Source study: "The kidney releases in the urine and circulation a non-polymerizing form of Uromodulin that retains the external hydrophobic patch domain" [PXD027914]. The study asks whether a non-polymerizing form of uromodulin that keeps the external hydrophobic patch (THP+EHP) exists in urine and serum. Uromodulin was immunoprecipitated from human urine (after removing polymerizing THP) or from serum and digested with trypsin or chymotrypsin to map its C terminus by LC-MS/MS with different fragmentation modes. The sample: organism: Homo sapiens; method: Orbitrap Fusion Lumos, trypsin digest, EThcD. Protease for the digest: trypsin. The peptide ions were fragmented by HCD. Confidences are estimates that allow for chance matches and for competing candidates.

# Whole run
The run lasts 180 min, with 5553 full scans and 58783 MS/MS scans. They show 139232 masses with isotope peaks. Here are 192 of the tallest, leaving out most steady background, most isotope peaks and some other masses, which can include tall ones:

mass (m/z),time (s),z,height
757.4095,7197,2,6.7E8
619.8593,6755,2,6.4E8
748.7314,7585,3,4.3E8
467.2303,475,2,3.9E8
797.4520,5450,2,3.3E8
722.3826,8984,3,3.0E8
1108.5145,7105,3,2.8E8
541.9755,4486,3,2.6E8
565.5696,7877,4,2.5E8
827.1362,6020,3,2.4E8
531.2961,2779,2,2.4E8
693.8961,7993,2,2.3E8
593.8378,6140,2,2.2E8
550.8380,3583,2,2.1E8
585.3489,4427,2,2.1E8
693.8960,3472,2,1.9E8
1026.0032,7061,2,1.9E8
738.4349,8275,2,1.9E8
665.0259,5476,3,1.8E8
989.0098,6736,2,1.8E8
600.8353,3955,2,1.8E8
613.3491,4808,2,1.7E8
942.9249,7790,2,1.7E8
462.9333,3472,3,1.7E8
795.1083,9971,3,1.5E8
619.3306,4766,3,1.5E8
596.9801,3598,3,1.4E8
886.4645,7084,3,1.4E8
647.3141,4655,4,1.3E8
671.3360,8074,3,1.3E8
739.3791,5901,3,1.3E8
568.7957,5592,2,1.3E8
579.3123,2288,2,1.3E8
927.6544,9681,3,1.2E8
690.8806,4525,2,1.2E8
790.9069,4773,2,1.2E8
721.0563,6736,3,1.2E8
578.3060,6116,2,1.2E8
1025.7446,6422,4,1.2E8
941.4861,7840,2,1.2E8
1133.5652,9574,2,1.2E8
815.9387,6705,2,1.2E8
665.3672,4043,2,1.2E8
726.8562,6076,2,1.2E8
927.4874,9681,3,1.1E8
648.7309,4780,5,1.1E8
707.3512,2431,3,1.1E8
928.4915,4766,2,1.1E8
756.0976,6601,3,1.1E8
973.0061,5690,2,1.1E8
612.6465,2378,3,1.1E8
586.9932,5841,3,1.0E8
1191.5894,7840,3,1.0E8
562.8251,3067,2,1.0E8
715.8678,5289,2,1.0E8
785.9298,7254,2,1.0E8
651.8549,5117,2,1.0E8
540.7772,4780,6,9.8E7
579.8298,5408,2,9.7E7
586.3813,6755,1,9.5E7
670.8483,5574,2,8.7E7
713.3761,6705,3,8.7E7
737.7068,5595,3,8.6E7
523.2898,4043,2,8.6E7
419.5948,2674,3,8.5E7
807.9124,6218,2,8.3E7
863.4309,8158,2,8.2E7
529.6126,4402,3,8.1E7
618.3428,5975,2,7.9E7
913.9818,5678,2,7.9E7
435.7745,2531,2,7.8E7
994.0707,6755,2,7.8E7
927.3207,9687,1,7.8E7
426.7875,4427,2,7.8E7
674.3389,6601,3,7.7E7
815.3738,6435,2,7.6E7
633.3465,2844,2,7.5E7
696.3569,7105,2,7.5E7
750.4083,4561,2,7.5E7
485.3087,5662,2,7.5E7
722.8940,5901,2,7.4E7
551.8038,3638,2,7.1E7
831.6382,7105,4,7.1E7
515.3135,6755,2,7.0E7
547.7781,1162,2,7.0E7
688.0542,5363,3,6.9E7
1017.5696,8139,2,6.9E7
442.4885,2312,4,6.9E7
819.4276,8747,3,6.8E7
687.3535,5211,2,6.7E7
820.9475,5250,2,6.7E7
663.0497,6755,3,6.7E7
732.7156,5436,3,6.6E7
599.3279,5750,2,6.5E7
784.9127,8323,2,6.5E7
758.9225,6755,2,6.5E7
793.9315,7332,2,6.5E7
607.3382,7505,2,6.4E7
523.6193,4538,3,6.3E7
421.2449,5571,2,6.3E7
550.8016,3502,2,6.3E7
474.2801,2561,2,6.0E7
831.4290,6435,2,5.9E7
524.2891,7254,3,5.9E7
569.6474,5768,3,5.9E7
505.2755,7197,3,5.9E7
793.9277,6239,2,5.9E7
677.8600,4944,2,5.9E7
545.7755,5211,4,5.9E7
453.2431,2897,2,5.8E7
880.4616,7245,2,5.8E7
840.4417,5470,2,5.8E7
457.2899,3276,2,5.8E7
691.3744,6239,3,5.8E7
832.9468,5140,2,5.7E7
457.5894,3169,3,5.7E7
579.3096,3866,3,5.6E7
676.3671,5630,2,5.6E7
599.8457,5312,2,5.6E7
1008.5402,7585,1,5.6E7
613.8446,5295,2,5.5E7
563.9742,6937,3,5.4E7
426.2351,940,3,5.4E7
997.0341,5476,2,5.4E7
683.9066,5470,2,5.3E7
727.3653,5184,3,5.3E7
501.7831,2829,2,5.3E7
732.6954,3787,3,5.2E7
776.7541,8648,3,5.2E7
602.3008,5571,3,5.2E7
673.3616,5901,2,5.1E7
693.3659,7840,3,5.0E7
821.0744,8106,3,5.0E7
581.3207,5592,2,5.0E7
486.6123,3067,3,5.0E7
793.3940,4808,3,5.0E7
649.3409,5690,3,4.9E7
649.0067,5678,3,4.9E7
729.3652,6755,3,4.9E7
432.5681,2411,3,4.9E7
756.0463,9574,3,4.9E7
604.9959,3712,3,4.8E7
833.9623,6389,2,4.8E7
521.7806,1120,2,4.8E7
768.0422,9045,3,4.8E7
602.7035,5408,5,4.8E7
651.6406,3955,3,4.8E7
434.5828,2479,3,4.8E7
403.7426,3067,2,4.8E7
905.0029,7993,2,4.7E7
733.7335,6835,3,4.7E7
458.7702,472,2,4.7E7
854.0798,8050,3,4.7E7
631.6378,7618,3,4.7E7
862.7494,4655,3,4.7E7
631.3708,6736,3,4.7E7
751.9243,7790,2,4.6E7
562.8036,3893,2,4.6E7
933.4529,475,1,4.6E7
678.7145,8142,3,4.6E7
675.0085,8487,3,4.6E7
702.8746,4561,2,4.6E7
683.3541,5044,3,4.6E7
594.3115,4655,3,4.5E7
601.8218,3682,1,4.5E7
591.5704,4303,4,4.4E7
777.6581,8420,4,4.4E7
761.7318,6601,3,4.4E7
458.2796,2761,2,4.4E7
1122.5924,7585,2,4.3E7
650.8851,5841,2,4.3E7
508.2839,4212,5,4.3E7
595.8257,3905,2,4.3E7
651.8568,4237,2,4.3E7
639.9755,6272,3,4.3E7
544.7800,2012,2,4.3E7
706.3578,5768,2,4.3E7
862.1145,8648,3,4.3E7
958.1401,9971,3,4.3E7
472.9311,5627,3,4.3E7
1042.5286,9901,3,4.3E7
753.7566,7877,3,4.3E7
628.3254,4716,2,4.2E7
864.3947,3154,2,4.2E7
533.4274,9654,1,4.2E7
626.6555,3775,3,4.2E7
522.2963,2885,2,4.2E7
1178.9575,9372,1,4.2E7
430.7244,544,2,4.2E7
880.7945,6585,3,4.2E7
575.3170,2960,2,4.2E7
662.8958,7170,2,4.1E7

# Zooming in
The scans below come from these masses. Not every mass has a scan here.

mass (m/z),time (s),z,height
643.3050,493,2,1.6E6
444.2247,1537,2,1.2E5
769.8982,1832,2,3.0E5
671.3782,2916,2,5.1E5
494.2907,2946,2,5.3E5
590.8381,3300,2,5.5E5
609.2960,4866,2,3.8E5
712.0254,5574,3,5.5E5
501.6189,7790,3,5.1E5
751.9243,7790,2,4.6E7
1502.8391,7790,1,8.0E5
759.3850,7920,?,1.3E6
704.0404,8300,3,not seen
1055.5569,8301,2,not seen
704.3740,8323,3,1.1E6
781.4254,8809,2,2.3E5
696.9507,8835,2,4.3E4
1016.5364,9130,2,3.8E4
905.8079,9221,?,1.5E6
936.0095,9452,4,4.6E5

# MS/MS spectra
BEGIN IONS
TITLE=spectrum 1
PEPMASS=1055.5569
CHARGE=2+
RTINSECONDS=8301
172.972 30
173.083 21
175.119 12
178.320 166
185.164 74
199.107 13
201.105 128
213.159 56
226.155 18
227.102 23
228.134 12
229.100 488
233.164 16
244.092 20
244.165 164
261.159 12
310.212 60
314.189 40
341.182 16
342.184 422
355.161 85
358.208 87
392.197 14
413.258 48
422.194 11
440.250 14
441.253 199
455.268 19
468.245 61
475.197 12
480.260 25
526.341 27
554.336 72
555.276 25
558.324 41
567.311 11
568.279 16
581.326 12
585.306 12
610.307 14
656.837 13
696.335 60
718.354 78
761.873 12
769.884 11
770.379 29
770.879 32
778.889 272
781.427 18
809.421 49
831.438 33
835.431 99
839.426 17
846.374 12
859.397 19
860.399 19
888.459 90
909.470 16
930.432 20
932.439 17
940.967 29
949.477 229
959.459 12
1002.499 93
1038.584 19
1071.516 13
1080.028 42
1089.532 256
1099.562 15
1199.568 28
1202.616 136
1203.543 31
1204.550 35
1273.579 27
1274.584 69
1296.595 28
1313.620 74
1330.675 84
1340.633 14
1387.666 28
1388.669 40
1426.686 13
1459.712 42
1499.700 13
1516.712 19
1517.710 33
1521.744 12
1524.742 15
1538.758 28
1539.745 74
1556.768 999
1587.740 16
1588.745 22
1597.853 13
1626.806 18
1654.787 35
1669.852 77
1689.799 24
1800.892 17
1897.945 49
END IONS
Best match: VIPMLPEQLSNGLC(+57.02)SLNPK
Confidence: 99%
Fragment matches:
y2: 244.165
y3: 358.208
y5: 558.324
y6: 718.354
y7: 831.438
y8: 888.459
y9: 1002.499
y10: 1089.532
y11: 1202.616
y12: 1330.675
y13: 1459.712
y14: 1556.768
y14^2: 778.889
y15: 1669.852
y15^2: 835.431
y16: 1800.892
y17: 1897.945
y17^2: 949.477
b2: 213.159
b3: 310.212
b4: 441.253
b5: 554.336
y2-H2O: 226.155
y3-NH3: 341.182
y10-H2O: 1071.516
y12-H2O^2: 656.837
y14-H2O: 1538.758
y14-NH3: 1539.745
y14-H2O^2: 769.884
y14-NH3^2: 770.379
y17-NH3^2: 940.967
a2: 185.164
a4: 413.258
a5: 526.341
internal-PE-CO: 199.107
internal-PM-CO: 201.105
internal-PE: 227.102
internal-LN: 228.134
internal-PM: 229.100
internal-IPM: 342.184
internal-PEQ: 355.161
internal-IPML: 455.268
internal-LPEQ: 468.245
internal-C(+57.02)SLN: 475.197
internal-PEQLS: 555.276
internal-PMLPE: 568.279
internal-PMLPEQ: 696.335
y14-NH3^2 13C: 770.879

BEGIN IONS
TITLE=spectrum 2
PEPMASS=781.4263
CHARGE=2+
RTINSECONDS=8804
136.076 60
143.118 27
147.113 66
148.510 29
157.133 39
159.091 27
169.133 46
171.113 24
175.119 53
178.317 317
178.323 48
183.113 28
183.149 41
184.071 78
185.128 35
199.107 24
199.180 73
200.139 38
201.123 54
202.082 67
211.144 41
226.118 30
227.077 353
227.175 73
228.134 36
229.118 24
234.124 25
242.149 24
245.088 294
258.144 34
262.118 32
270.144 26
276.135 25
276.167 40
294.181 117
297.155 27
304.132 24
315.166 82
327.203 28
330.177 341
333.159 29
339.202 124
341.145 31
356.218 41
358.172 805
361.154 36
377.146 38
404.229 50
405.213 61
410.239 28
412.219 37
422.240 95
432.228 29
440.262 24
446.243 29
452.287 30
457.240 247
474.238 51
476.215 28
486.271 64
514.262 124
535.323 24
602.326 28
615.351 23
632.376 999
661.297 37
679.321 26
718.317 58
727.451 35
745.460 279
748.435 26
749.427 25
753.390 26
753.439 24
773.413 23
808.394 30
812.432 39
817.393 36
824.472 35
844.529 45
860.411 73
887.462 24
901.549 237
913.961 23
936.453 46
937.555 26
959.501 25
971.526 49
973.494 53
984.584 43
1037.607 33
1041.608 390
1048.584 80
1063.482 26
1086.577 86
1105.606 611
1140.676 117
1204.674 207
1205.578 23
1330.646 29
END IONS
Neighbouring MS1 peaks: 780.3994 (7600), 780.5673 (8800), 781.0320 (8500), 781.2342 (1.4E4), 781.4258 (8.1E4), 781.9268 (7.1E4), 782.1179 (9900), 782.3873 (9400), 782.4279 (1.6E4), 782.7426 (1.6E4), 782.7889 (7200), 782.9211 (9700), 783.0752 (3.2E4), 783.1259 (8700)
Best match: (+43.01)-SNLVGM(+15.99)GVLPLQFK
Confidence: 90%
Fragment matches:
y1: 147.113
y2: 294.181
y3: 422.240
y4: 535.323
y5: 632.376
y6: 745.460
y7: 844.529
y8: 901.549
y9: 1048.584
y10: 1105.606
y11: 1204.674
b2: 245.088
b3: 358.172
b4: 457.240
b5: 514.262
b6: 661.297
b7: 718.317
b8: 817.393
y3-H2O: 404.229
y3-NH3: 405.213
y5-NH3: 615.351
y9-CH4SO: 984.584
y10-CH4SO: 1041.608
y11-CH4SO: 1140.676
b2-H2O: 227.077
b3-NH3: 341.145
b8-CH4SO: 753.390
a3: 330.177
precursor-CH4SO^2: 749.427
internal-LP-CO: 183.149
internal-NL-CO: 200.139
internal-LP: 211.144
internal-NL: 228.134
internal-LQ: 242.149
internal-QF: 276.135
internal-VGM(+15.99): 304.132
internal-NLV: 327.203
internal-PLQ: 339.202
internal-VGM(+15.99)G: 361.154
internal-LPLQ: 452.287
internal-PLQF: 486.271

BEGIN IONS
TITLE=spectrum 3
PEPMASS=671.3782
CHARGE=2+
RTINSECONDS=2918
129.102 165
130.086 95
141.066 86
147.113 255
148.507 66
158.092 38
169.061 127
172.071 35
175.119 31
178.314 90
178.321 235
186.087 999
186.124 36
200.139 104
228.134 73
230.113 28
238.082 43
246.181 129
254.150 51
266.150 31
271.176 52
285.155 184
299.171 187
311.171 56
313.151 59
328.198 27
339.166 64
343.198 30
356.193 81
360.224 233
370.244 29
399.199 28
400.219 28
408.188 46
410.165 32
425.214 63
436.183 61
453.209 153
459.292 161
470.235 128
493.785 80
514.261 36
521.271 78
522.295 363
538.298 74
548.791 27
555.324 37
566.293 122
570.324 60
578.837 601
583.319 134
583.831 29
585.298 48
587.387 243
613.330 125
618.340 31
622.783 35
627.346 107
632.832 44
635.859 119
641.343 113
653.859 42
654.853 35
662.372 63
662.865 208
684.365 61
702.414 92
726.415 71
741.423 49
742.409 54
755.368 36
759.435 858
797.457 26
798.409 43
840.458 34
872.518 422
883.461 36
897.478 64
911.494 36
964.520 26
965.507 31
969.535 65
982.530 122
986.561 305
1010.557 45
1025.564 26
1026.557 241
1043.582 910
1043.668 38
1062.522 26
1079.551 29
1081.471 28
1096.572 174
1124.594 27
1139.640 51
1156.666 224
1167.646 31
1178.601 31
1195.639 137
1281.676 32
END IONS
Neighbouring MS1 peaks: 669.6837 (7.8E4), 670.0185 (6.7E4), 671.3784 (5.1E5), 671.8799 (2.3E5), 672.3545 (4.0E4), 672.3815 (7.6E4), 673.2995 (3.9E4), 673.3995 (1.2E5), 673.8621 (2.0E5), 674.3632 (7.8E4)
Best match: ANLGNLGDKVNVK
Confidence: 99%
Fragment matches:
y1: 147.113
y2: 246.181
y3: 360.224
y4: 459.292
y5: 587.387
y6: 702.414
y7: 759.435
y8: 872.518
y9: 986.561
y9^2: 493.785
y10: 1043.582
y10^2: 522.295
y11: 1156.666
y11^2: 578.837
y12^2: 635.859
b2: 186.087
b3: 299.171
b4: 356.193
b5: 470.235
b6: 583.319
b8: 755.368
b9: 883.461
b10: 982.530
b11: 1096.572
b11^2: 548.791
b12: 1195.639
y1-H2O: 129.102
y1-NH3: 130.086
y3-NH3: 343.198
y7-H2O: 741.423
y7-NH3: 742.409
y9-NH3: 969.535
y10-H2O: 1025.564
y10-NH3: 1026.557
y11-NH3: 1139.640
y11-NH3^2: 570.324
y12-NH3^2: 627.346
b2-NH3: 169.061
b4-NH3: 339.166
b5-NH3: 453.209
b6-NH3: 566.293
b10-H2O: 964.520
b10-NH3: 965.507
b11-NH3: 1079.551
a2: 158.092
a3: 271.176
a4: 328.198
a6: 555.324
a12: 1167.646
precursor-H2O^2: 662.372
precursor-NH3^2: 662.865
internal-GN: 172.071
internal-NL-CO: 200.139
internal-NL: 228.134
internal-NLG: 285.155
internal-NLGN: 399.199
internal-GDKV: 400.219

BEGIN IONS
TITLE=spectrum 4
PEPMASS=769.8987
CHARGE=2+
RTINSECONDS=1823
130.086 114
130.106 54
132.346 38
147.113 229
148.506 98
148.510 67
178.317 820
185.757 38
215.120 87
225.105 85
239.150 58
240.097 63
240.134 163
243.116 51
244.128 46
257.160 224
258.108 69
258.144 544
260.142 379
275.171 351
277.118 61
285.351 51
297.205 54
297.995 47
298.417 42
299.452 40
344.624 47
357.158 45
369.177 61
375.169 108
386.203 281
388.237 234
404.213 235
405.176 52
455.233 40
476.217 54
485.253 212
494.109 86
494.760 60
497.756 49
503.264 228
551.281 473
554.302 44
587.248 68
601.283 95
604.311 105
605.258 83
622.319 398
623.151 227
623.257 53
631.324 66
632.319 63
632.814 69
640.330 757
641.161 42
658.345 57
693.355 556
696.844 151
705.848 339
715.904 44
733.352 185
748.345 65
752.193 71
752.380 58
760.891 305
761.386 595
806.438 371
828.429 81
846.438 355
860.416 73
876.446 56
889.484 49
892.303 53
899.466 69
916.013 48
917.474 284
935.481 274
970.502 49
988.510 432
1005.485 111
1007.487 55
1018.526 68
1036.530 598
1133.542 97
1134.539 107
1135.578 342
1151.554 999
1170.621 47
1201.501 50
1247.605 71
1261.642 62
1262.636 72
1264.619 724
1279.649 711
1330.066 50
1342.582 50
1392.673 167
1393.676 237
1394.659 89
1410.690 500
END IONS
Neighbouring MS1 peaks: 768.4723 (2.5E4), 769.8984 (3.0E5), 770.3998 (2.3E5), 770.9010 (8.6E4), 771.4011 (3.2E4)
Best match: KMKDTELAAFEQK
Confidence: 99%
Fragment matches:
y1: 147.113
y2: 275.171
y3: 404.213
y4: 551.281
y5: 622.319
y6: 693.355
y7: 806.438
y8: 935.481
y9: 1036.530
y10: 1151.554
y11: 1279.649
y11^2: 640.330
y12: 1410.690
y12^2: 705.848
b2: 260.142
b3: 388.237
b4: 503.264
b5: 604.311
b6: 733.352
b7: 846.438
b8: 917.474
b9: 988.510
b9^2: 494.760
b10: 1135.578
b11: 1264.619
b11^2: 632.814
b12: 1392.673
b12^2: 696.844
y1-NH3: 130.086
y2-H2O: 257.160
y2-NH3: 258.144
y3-H2O: 386.203
y9-H2O: 1018.526
y10-H2O: 1133.542
y10-NH3: 1134.539
y11-H2O: 1261.642
y11-H2O^2: 631.324
y12-NH3: 1393.676
b2-NH3: 243.116
b4-H2O: 485.253
b7-H2O: 828.429
b8-H2O: 899.466
b9-H2O: 970.502
b11-NH3: 1247.605
a8: 889.484
precursor-H2O^2: 760.891
precursor-NH3^2: 761.386
internal-EQ-H2O: 240.097
internal-KD: 244.128
internal-EQ: 258.108
internal-FE: 277.118
internal-MKD: 375.169
internal-FEQ: 405.176
internal-MKDT: 476.217
y11-H2O 13C: 1262.636

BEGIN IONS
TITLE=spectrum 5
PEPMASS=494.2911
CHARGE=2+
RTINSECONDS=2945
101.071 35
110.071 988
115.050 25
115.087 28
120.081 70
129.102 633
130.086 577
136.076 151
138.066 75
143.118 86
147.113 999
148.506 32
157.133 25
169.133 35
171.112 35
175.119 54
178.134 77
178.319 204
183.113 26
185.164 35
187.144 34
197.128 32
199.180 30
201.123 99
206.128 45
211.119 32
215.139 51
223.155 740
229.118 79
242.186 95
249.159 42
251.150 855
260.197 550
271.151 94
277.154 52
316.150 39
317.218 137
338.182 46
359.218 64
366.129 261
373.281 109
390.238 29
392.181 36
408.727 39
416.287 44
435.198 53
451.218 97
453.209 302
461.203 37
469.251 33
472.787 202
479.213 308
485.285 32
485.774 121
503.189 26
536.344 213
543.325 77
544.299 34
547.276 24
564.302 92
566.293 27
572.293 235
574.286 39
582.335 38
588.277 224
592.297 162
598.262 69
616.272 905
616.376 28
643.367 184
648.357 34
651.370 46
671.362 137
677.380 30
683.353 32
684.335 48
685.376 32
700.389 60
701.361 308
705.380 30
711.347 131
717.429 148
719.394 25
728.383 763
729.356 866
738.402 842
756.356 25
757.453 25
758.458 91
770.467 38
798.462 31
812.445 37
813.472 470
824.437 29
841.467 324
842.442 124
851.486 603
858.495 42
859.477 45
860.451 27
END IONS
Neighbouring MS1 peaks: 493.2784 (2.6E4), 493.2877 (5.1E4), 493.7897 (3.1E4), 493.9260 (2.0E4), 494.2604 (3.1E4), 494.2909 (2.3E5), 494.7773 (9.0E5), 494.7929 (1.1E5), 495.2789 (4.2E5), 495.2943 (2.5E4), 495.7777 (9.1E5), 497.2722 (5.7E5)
Best match: (+43.01)-ARPGFVGLK
Confidence: 75%
Fragment matches:
y1: 147.113
y2: 260.197
y3: 317.218
y4: 416.287
y7: 717.429
y7^2: 359.218
b1: 115.050
b2: 271.151
b5: 572.293
b6: 671.362
b7: 728.383
b8: 841.467
y1-H2O: 129.102
y1-NH3: 130.086
y2-H2O: 242.186
b8-NH3: 824.437
a5: 544.299
a6: 643.367
a7: 700.389
a8: 813.472
precursor-H2O^2: 485.285
precursor-NH3^2: 485.774
F immonium: 120.081

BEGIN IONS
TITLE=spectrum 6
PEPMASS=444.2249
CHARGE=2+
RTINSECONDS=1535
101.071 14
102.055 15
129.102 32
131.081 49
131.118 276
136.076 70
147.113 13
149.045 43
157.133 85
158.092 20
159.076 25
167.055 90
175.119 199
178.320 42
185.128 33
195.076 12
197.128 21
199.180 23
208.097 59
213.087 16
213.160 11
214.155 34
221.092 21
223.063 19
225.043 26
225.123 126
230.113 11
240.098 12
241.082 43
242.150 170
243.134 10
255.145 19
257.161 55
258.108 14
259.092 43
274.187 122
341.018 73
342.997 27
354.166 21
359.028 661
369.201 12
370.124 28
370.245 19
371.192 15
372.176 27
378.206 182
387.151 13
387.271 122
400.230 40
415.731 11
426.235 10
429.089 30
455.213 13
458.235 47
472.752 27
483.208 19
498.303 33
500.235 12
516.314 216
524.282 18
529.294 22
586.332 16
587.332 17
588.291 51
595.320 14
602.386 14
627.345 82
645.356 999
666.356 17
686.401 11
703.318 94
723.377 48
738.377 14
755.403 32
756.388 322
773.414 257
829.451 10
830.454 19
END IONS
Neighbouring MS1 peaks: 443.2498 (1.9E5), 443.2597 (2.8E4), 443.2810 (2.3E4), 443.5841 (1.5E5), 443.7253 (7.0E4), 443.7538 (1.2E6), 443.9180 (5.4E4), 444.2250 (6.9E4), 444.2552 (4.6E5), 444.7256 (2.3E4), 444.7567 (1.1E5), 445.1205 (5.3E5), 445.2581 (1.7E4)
Best match: ALDGMGAPR
Confidence: 65%
Fragment matches:
y1: 175.119
y4: 400.230
y6: 588.291
y7: 703.318
b2: 185.128
y1-NH3: 158.092
y2-NH3: 255.145
a2: 157.133

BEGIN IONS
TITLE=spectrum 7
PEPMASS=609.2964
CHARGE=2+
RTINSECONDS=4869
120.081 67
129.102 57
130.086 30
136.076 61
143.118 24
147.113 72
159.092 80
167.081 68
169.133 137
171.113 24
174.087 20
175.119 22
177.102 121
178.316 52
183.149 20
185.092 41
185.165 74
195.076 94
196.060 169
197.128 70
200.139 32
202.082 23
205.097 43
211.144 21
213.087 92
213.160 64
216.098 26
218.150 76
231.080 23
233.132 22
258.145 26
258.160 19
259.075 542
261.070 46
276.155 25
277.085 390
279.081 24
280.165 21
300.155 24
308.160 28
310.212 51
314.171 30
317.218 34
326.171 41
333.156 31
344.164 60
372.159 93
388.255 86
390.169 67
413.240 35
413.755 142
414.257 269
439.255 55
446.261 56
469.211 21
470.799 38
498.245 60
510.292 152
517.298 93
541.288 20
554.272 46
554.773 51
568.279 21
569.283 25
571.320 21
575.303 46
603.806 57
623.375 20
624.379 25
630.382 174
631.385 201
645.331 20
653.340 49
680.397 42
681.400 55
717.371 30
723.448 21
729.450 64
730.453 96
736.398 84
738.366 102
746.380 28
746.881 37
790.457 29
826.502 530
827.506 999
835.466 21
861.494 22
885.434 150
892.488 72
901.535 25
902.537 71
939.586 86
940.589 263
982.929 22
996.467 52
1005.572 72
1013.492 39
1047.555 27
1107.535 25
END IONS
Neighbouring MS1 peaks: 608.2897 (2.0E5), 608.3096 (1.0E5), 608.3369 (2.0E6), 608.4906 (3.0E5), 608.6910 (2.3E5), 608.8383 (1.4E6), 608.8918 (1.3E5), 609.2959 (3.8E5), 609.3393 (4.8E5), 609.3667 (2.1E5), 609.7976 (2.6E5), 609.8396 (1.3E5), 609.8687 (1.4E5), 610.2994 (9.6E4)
Best match: GFQFYEGLEK
Confidence: 90%
Fragment matches:
y1: 147.113
y2: 276.155
y4: 446.261
y5: 575.303
y6: 738.366
y7: 885.434
y8: 1013.492
b2: 205.097
b3: 333.156
y1-H2O: 129.102
y1-NH3: 130.086
y2-H2O: 258.145
y8-NH3: 996.467
y8-H2O^2: 498.245
a2: 177.102
F immonium: 120.081
Y immonium: 136.076
Probable second peptide in the scan: EM(+15.99)LPVLEAVAK, charge 2, m/z 608.34; its peaks: y2 218.150, b2 277.085, y3 317.218, y4 388.255, b3 390.169, y5 517.298, y6 630.382, y7 729.450, y8 826.502, y9 939.586

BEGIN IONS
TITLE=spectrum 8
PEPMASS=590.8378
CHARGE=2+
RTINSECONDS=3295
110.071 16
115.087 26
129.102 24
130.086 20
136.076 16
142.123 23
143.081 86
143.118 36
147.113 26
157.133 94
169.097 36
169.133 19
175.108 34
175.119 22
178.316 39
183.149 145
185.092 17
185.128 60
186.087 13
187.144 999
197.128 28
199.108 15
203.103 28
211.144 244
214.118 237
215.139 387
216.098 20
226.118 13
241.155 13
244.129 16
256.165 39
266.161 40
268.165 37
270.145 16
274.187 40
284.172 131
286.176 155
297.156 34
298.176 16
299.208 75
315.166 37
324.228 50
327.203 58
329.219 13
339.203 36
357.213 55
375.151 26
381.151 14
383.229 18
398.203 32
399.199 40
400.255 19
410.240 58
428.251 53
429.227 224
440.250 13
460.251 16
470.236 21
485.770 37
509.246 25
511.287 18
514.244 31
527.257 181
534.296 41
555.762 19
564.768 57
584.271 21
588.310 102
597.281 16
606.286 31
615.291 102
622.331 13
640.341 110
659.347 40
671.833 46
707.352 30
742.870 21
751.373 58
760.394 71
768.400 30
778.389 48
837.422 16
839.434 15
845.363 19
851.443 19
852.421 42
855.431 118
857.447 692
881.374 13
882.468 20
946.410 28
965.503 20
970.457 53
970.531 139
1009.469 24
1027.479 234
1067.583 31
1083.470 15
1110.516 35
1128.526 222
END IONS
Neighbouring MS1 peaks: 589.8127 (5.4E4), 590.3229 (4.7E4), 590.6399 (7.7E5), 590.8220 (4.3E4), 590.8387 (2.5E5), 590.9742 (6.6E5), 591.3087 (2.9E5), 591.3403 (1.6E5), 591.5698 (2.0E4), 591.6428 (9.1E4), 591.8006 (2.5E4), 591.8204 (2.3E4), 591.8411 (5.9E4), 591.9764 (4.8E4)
Best match: LPLPTAQGEVR
Confidence: 99%
Fragment matches:
y1: 175.119
y2: 274.187
y4: 460.251
y5: 588.310
y6: 659.347
y7: 760.394
y8: 857.447
y8^2: 429.227
y9: 970.531
y9^2: 485.770
y10: 1067.583
y10^2: 534.296
b2: 211.144
b3: 324.228
y8-H2O: 839.434
a2: 183.149
internal-PTA: 270.145
internal-LPTA: 383.229
internal-PTAQ: 398.203
internal-PTAQGE: 584.271
Probable second peptide in the scan: TLAAAITTGDSQLGADHK, charge 3, m/z 590.64; its peaks: y1 147.113, b2 215.139, y2 284.172, b3 286.176, b4 357.213, y3 399.199, b5 428.251, y4 470.236, y5 527.257, y6 640.341, y7 768.400, y8 855.431, y9 970.457, y10 1027.479, y11 1128.526

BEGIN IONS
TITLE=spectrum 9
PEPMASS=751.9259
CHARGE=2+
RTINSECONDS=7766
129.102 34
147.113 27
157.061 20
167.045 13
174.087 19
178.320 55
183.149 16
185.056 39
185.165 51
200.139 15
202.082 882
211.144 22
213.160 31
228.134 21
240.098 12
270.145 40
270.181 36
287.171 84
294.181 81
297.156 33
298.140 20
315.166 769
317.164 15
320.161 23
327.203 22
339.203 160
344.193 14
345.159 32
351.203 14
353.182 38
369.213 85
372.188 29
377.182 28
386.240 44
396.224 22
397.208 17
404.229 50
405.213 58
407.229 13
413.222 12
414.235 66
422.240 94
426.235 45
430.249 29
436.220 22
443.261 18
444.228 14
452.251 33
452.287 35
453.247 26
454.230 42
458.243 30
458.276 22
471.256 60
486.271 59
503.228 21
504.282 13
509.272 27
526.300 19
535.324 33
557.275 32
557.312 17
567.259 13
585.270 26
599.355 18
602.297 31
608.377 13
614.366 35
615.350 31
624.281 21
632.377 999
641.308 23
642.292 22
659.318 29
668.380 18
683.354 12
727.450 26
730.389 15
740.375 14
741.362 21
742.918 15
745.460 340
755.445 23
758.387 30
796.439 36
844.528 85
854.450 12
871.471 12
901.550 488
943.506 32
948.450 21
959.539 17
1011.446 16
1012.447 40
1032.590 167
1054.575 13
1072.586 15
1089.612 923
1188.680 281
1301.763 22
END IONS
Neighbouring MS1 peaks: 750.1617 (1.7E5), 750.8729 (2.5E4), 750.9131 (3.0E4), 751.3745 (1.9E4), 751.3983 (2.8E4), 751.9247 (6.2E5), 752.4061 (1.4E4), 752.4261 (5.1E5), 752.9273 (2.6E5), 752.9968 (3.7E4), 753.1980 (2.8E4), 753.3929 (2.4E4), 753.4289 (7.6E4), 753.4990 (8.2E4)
Relative to scan 2, this peptide measures about 59.00 Da lighter. Shared peaks include that scan's y1, y2, y3, y4, y5, y6, y7 and y8. Moved by the same mass: scan 2's b6 to 602.297, b7 to 659.318, b8 to 758.387.
Best match: SNLVGMGVLPLQFK
Confidence: 99%
Fragment matches:
y1: 147.113
y2: 294.181
y3: 422.240
y4: 535.324
y5: 632.377
y6: 745.460
y7: 844.528
y8: 901.550
y9: 1032.590
y10: 1089.612
y11: 1188.680
y12: 1301.763
b2: 202.082
b3: 315.166
b4: 414.235
b5: 471.256
b6: 602.297
b7: 659.318
b8: 758.387
b9: 871.471
y1-H2O: 129.102
y3-H2O: 404.229
y3-NH3: 405.213
y5-NH3: 615.350
y10-NH3: 1072.586
b2-NH3: 185.056
b3-H2O: 297.156
b3-NH3: 298.140
b4-H2O: 396.224
b4-NH3: 397.208
b5-H2O: 453.247
b5-NH3: 454.230
b6-NH3: 585.270
b7-H2O: 641.308
b7-NH3: 642.292
b8-H2O: 740.375
b8-NH3: 741.362
b9-NH3: 854.450
a2: 174.087
a3: 287.171
a4: 386.240
a5: 443.261
a8: 730.389
precursor-H2O^2: 742.918
internal-LP-CO: 183.149
internal-LV-CO: 185.165
internal-NL-CO: 200.139
internal-LP: 211.144
internal-LV: 213.160
internal-NL: 228.134
internal-LVG: 270.181
internal-NLV: 327.203
internal-PLQ: 339.203
internal-VGMG: 345.159
internal-LPLQ: 452.287
internal-PLQF: 486.271

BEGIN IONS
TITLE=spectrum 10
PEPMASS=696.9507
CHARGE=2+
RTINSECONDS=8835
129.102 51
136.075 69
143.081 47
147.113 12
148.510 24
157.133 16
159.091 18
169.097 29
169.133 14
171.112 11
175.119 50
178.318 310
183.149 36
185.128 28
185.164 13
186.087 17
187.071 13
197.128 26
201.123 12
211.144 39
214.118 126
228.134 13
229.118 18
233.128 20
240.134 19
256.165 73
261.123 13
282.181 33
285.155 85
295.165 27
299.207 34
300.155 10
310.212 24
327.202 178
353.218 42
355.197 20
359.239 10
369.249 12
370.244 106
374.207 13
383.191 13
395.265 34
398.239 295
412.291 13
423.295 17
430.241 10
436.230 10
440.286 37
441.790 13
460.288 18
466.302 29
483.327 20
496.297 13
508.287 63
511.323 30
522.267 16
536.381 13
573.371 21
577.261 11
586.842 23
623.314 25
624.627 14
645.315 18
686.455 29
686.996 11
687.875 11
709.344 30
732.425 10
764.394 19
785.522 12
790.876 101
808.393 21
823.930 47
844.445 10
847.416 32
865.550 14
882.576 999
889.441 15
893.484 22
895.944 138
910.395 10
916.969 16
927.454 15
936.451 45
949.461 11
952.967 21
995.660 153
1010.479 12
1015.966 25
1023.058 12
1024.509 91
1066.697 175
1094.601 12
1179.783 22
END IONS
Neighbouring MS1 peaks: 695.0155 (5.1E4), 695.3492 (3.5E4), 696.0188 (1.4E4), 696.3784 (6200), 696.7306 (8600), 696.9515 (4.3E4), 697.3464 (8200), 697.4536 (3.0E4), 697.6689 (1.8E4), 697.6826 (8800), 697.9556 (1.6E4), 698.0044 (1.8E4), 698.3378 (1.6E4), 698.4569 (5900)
Best match: AAALAIPVLILTAR
Confidence: 99%
Fragment matches:
y1: 175.119
y4: 460.288
y5: 573.371
y6: 686.455
y7: 785.522
y8: 882.576
y8^2: 441.790
y9: 995.660
y10: 1066.697
y11: 1179.783
b2: 143.081
b3: 214.118
b4: 327.202
b5: 398.239
b6: 511.323
y8-NH3: 865.550
a4: 299.207
a5: 370.244
a6: 483.327
internal-AL-CO: 157.133
internal-PV-CO: 169.133
internal-IP-CO: 183.149
internal-AL: 185.128
internal-PV: 197.128
internal-IP: 211.144
internal-AAL: 256.165
internal-AIP: 282.181
internal-IPV: 310.212
internal-ALAI: 369.249
internal-LAIP: 395.265
internal-IPVL: 423.295
internal-PVLIL: 536.381

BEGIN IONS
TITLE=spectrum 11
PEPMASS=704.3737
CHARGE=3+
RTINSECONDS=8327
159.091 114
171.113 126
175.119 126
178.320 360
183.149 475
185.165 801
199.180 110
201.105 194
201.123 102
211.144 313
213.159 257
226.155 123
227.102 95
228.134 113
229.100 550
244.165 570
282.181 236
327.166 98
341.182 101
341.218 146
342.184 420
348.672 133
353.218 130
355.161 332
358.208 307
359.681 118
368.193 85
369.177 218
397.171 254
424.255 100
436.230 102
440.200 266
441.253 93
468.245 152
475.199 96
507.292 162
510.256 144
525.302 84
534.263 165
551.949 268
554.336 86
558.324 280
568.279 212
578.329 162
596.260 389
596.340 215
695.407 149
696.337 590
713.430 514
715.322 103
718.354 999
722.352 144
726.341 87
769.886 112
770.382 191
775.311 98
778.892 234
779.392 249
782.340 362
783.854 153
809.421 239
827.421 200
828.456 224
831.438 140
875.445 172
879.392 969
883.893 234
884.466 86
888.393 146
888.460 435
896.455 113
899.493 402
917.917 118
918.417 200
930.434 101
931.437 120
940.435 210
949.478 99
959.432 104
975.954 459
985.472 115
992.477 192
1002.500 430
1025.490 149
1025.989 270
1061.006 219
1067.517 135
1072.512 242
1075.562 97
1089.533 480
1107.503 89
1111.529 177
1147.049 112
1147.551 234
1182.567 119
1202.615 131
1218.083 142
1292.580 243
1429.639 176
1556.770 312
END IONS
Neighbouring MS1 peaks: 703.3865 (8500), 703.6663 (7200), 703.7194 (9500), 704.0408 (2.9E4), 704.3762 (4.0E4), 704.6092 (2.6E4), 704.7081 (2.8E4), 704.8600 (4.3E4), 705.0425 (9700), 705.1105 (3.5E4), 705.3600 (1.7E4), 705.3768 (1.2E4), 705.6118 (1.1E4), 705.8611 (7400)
Best match: VIPMLPEQLSNGLC(+57.02)SLNPK with an M+1 precursor
Confidence: 99%
Fragment matches:
y2: 244.165
y3: 358.208
y5: 558.324
y6: 718.354
y6^2: 359.681
y7: 831.438
y8: 888.460
y9: 1002.500
y10: 1089.533
y11: 1202.615
y14: 1556.770
y14^2: 778.892
y17^2: 949.478
b2: 213.159
b4: 441.253
b5: 554.336
y2-H2O: 226.155
y3-NH3: 341.182
y9-NH3: 985.472
y10-NH3: 1072.512
y14-H2O^2: 769.886
y14-NH3^2: 770.382
a2: 185.165
internal-IPM: 342.184
internal-PEQ: 355.161
internal-LPEQ: 468.245
internal-C(+57.02)SLN: 475.199
internal-PMLPE: 568.279
internal-PMLPEQ: 696.337
y14^2 13C: 779.392

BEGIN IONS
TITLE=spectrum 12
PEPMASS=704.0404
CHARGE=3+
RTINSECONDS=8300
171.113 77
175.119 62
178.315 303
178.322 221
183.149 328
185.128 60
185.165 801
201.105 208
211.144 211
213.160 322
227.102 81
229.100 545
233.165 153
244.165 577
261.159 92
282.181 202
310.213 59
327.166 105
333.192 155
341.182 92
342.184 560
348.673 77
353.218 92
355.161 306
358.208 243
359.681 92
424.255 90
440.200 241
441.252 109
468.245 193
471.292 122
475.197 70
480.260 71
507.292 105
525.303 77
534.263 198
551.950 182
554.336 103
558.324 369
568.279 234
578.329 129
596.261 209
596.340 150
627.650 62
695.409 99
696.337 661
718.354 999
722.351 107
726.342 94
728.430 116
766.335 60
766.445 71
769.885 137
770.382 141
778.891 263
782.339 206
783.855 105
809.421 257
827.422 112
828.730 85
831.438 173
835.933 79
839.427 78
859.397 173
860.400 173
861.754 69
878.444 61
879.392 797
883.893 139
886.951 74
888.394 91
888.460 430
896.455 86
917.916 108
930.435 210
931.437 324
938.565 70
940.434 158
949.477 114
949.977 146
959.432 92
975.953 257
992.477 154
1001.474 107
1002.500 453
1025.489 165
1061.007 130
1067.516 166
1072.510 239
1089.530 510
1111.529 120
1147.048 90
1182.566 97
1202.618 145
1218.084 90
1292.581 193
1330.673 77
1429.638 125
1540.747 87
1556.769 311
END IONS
Same neutral mass as scan 1, at another charge and at about the same time. Recurring here: scan 1's y8, y9, y10, y11, y12, y14, y14^2 and y17^2.
Best match: VIPMLPEQLSNGLC(+57.02)SLNPK
Confidence: 99%
Fragment matches:
y2: 244.165
y3: 358.208
y4: 471.292
y5: 558.324
y6: 718.354
y6^2: 359.681
y7: 831.438
y8: 888.460
y9: 1002.500
y10: 1089.530
y11: 1202.618
y12: 1330.673
y14: 1556.769
y14^2: 778.891
y17^2: 949.477
b2: 213.160
b3: 310.213
b4: 441.252
b5: 554.336
y3-NH3: 341.182
y10-NH3: 1072.510
y14-H2O^2: 769.885
y14-NH3^2: 770.382
a2: 185.165
internal-IPM: 342.184
internal-PEQ: 355.161
internal-LPEQ: 468.245
internal-C(+57.02)SLN: 475.197
internal-PMLPE: 568.279
internal-PMLPEQ: 696.337
y17^2 13C: 949.977

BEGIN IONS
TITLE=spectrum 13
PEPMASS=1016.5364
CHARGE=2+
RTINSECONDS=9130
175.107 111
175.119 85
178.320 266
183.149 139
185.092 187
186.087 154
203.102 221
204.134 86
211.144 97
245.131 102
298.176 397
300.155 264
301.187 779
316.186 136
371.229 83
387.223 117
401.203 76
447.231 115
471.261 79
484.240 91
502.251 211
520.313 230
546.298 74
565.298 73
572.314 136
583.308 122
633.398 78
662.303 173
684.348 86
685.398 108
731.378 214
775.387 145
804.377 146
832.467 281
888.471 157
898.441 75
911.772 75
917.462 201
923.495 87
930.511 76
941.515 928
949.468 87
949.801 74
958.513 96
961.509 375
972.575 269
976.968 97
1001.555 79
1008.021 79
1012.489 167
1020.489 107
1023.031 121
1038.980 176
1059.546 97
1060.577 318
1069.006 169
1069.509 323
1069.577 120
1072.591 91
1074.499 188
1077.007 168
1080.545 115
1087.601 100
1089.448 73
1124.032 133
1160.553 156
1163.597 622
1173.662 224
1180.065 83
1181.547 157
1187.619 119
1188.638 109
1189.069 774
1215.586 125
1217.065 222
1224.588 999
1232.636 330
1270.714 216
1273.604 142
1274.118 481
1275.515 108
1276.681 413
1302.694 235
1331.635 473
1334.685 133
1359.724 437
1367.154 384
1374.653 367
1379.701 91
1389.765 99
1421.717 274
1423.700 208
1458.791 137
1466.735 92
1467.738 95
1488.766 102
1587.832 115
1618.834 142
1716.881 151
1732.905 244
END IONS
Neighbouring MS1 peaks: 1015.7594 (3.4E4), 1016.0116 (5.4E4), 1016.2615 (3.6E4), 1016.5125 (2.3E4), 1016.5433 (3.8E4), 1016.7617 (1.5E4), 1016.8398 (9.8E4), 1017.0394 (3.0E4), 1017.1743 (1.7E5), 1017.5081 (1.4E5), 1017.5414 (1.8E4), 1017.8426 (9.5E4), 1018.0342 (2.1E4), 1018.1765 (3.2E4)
Best match: ANIPTISFDAIIIGGGGAGMR with an M+1 precursor
Confidence: 70%
Alternatives: AN(+0.98)IPTISFDAIIIGGGGAGMR [20%]
Deamidation and a 13C precursor both add about 1 Da.
Fragment matches, taking the likeliest candidate:
y1: 175.119
y8: 662.303
y9: 775.387
y10: 888.471
y11: 1001.555
y12: 1072.591
y13: 1187.619
y14: 1334.685
y15: 1421.717
y18: 1732.905
y19^2: 923.495
b2: 186.087
y17-NH3: 1618.834

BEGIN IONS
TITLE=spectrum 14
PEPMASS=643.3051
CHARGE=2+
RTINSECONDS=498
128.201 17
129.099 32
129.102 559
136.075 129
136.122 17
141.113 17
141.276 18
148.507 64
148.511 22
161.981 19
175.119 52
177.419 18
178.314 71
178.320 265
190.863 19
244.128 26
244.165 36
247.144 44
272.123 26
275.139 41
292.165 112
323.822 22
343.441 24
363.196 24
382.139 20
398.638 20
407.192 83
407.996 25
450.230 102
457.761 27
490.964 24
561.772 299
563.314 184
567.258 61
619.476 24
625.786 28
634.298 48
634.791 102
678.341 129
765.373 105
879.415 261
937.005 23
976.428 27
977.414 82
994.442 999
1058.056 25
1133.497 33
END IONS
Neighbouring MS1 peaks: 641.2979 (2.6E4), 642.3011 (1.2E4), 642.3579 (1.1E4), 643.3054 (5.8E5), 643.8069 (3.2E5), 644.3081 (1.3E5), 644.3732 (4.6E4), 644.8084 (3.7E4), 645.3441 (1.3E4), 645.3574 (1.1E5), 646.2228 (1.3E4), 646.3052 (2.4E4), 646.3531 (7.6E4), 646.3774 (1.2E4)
Best match: not identified

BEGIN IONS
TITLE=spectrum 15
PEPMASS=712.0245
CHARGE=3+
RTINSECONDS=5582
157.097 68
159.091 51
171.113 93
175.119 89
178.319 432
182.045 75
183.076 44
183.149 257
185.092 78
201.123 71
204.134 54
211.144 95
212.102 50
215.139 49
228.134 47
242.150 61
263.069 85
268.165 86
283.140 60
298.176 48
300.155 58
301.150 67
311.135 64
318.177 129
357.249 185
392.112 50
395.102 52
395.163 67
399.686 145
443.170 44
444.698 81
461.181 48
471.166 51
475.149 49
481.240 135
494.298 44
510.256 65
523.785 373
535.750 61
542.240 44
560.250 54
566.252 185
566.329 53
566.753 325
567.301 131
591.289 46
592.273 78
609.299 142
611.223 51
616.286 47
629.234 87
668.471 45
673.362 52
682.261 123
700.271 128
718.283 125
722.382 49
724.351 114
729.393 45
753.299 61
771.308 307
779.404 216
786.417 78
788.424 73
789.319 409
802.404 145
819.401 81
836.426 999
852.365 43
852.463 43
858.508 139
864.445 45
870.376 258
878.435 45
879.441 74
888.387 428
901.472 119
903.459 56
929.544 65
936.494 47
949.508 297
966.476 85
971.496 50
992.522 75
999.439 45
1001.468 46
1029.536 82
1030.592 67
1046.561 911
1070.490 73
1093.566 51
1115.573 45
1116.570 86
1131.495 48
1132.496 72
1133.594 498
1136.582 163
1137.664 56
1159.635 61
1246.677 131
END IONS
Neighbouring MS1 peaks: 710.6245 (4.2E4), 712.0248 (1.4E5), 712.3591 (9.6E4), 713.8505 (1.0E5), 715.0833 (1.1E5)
Best match: EAGAC(+57.02)GTAAVISPIGGIQYNGK
Confidence: 99%
Fragment matches:
y2: 204.134
y3: 318.177
y4: 481.240
y5: 609.299
y6: 722.382
y7: 779.404
y8: 836.426
y9: 949.508
y10: 1046.561
y10^2: 523.785
y11: 1133.594
y11^2: 567.301
y12: 1246.677
y18^2: 903.459
b8: 718.283
b9: 789.319
b10: 888.387
b11: 1001.468
y3-NH3: 301.150
y5-NH3: 592.273
y8-NH3: 819.401
y10-NH3: 1029.536
y11-H2O: 1115.573
y11-NH3: 1116.570
y16-NH3^2: 786.417
b2-H2O: 183.076
b4-H2O: 311.135
b5-H2O: 471.166
b7-H2O: 629.234
b8-H2O: 700.271
b9-H2O: 771.308
b10-H2O: 870.376
b12-H2O: 1070.490
internal-SP-CO: 157.097
internal-AV: 171.113
internal-PI-CO: 183.149
internal-SP: 185.092
internal-IS: 201.123
internal-PI: 211.144
internal-IGG: 228.134
internal-IQ: 242.150
internal-PIG: 268.165
internal-ISP: 298.176
internal-PIGGIQ: 566.329

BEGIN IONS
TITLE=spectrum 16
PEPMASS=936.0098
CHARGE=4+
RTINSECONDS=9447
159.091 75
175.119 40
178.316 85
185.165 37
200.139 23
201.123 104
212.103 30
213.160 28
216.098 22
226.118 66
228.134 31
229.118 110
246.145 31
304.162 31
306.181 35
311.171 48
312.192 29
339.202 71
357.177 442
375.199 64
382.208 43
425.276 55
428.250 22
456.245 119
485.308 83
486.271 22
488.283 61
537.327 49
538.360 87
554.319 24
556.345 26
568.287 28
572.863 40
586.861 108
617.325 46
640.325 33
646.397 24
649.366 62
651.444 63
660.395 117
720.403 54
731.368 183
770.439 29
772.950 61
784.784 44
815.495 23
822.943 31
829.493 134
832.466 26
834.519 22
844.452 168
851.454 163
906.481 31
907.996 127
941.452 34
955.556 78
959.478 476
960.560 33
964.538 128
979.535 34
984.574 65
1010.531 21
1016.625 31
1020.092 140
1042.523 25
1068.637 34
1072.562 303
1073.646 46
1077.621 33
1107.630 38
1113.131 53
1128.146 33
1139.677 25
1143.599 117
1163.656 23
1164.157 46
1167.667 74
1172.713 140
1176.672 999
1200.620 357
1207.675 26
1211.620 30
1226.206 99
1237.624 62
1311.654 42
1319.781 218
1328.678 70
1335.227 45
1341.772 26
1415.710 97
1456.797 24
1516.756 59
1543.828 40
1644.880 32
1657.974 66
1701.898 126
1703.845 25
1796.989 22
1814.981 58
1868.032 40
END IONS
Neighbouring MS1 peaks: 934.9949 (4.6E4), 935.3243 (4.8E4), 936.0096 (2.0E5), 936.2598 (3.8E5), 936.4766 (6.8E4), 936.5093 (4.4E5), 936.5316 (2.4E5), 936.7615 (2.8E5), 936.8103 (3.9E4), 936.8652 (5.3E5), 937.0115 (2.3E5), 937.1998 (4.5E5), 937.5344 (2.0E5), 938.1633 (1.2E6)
Best match: LVKPHGLSLAGVFPQLPNVAWTSQGAIDINELAER
Confidence: 99%
Fragment matches:
y1: 175.119
y2: 304.162
y3: 375.199
y4: 488.283
y5: 617.325
y6: 731.368
y7: 844.452
y8: 959.478
y9: 1072.562
y10: 1143.599
y11: 1200.620
y12: 1328.678
y13: 1415.710
y14: 1516.756
y19^2: 1042.523
y22^2: 1211.620
b2: 213.160
b10: 1016.625
b11: 1073.646
b11^2: 537.327
b12: 1172.713
b12^2: 586.861
b13: 1319.781
b13^2: 660.395
b15^2: 772.950
b16: 1657.974
b16^2: 829.493
b19^2: 984.574
b20^2: 1020.092
b21^2: 1113.131
b22^2: 1163.656
b26^2: 1335.227
y12-NH3: 1311.654
a2: 185.165
internal-IN-CO: 200.139
internal-LS: 201.123
internal-PN: 212.103
internal-SQ: 216.098
internal-PQ: 226.118
internal-IN: 228.134
internal-ID: 229.118
internal-PNV: 311.171
internal-PQL: 339.202
internal-INE: 357.177
internal-PNVA: 382.208
internal-IDIN: 456.245
internal-FPQL: 486.271
internal-PNVAW: 568.287
internal-PQLPNV: 649.366
W immonium: 159.091
b22^2 13C: 1164.157

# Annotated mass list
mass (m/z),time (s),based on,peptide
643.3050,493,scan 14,not assigned
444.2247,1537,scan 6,ALDGMGAPR (uncertain)
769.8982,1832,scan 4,KMKDTELAAFEQK
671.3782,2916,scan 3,ANLGNLGDKVNVK
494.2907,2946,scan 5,(+43.01)-ARPGFVGLK (uncertain)
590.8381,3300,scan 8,LPLPTAQGEVR
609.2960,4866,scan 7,GFQFYEGLEK
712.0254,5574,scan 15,EAGAC(+57.02)GTAAVISPIGGIQYNGK
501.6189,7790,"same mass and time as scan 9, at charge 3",SNLVGMGVLPLQFK
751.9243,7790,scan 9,SNLVGMGVLPLQFK
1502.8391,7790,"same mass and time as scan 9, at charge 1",SNLVGMGVLPLQFK
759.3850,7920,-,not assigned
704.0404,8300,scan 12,VIPMLPEQLSNGLC(+57.02)SLNPK
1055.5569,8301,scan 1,VIPMLPEQLSNGLC(+57.02)SLNPK
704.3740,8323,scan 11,VIPMLPEQLSNGLC(+57.02)SLNPK with an M+1 precursor
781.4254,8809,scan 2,(+43.01)-SNLVGM(+15.99)GVLPLQFK
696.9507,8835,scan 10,AAALAIPVLILTAR
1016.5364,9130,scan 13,ANIPTISFDAIIIGGGGAGMR with an M+1 precursor (uncertain)
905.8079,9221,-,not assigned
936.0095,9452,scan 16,LVKPHGLSLAGVFPQLPNVAWTSQGAIDINELAER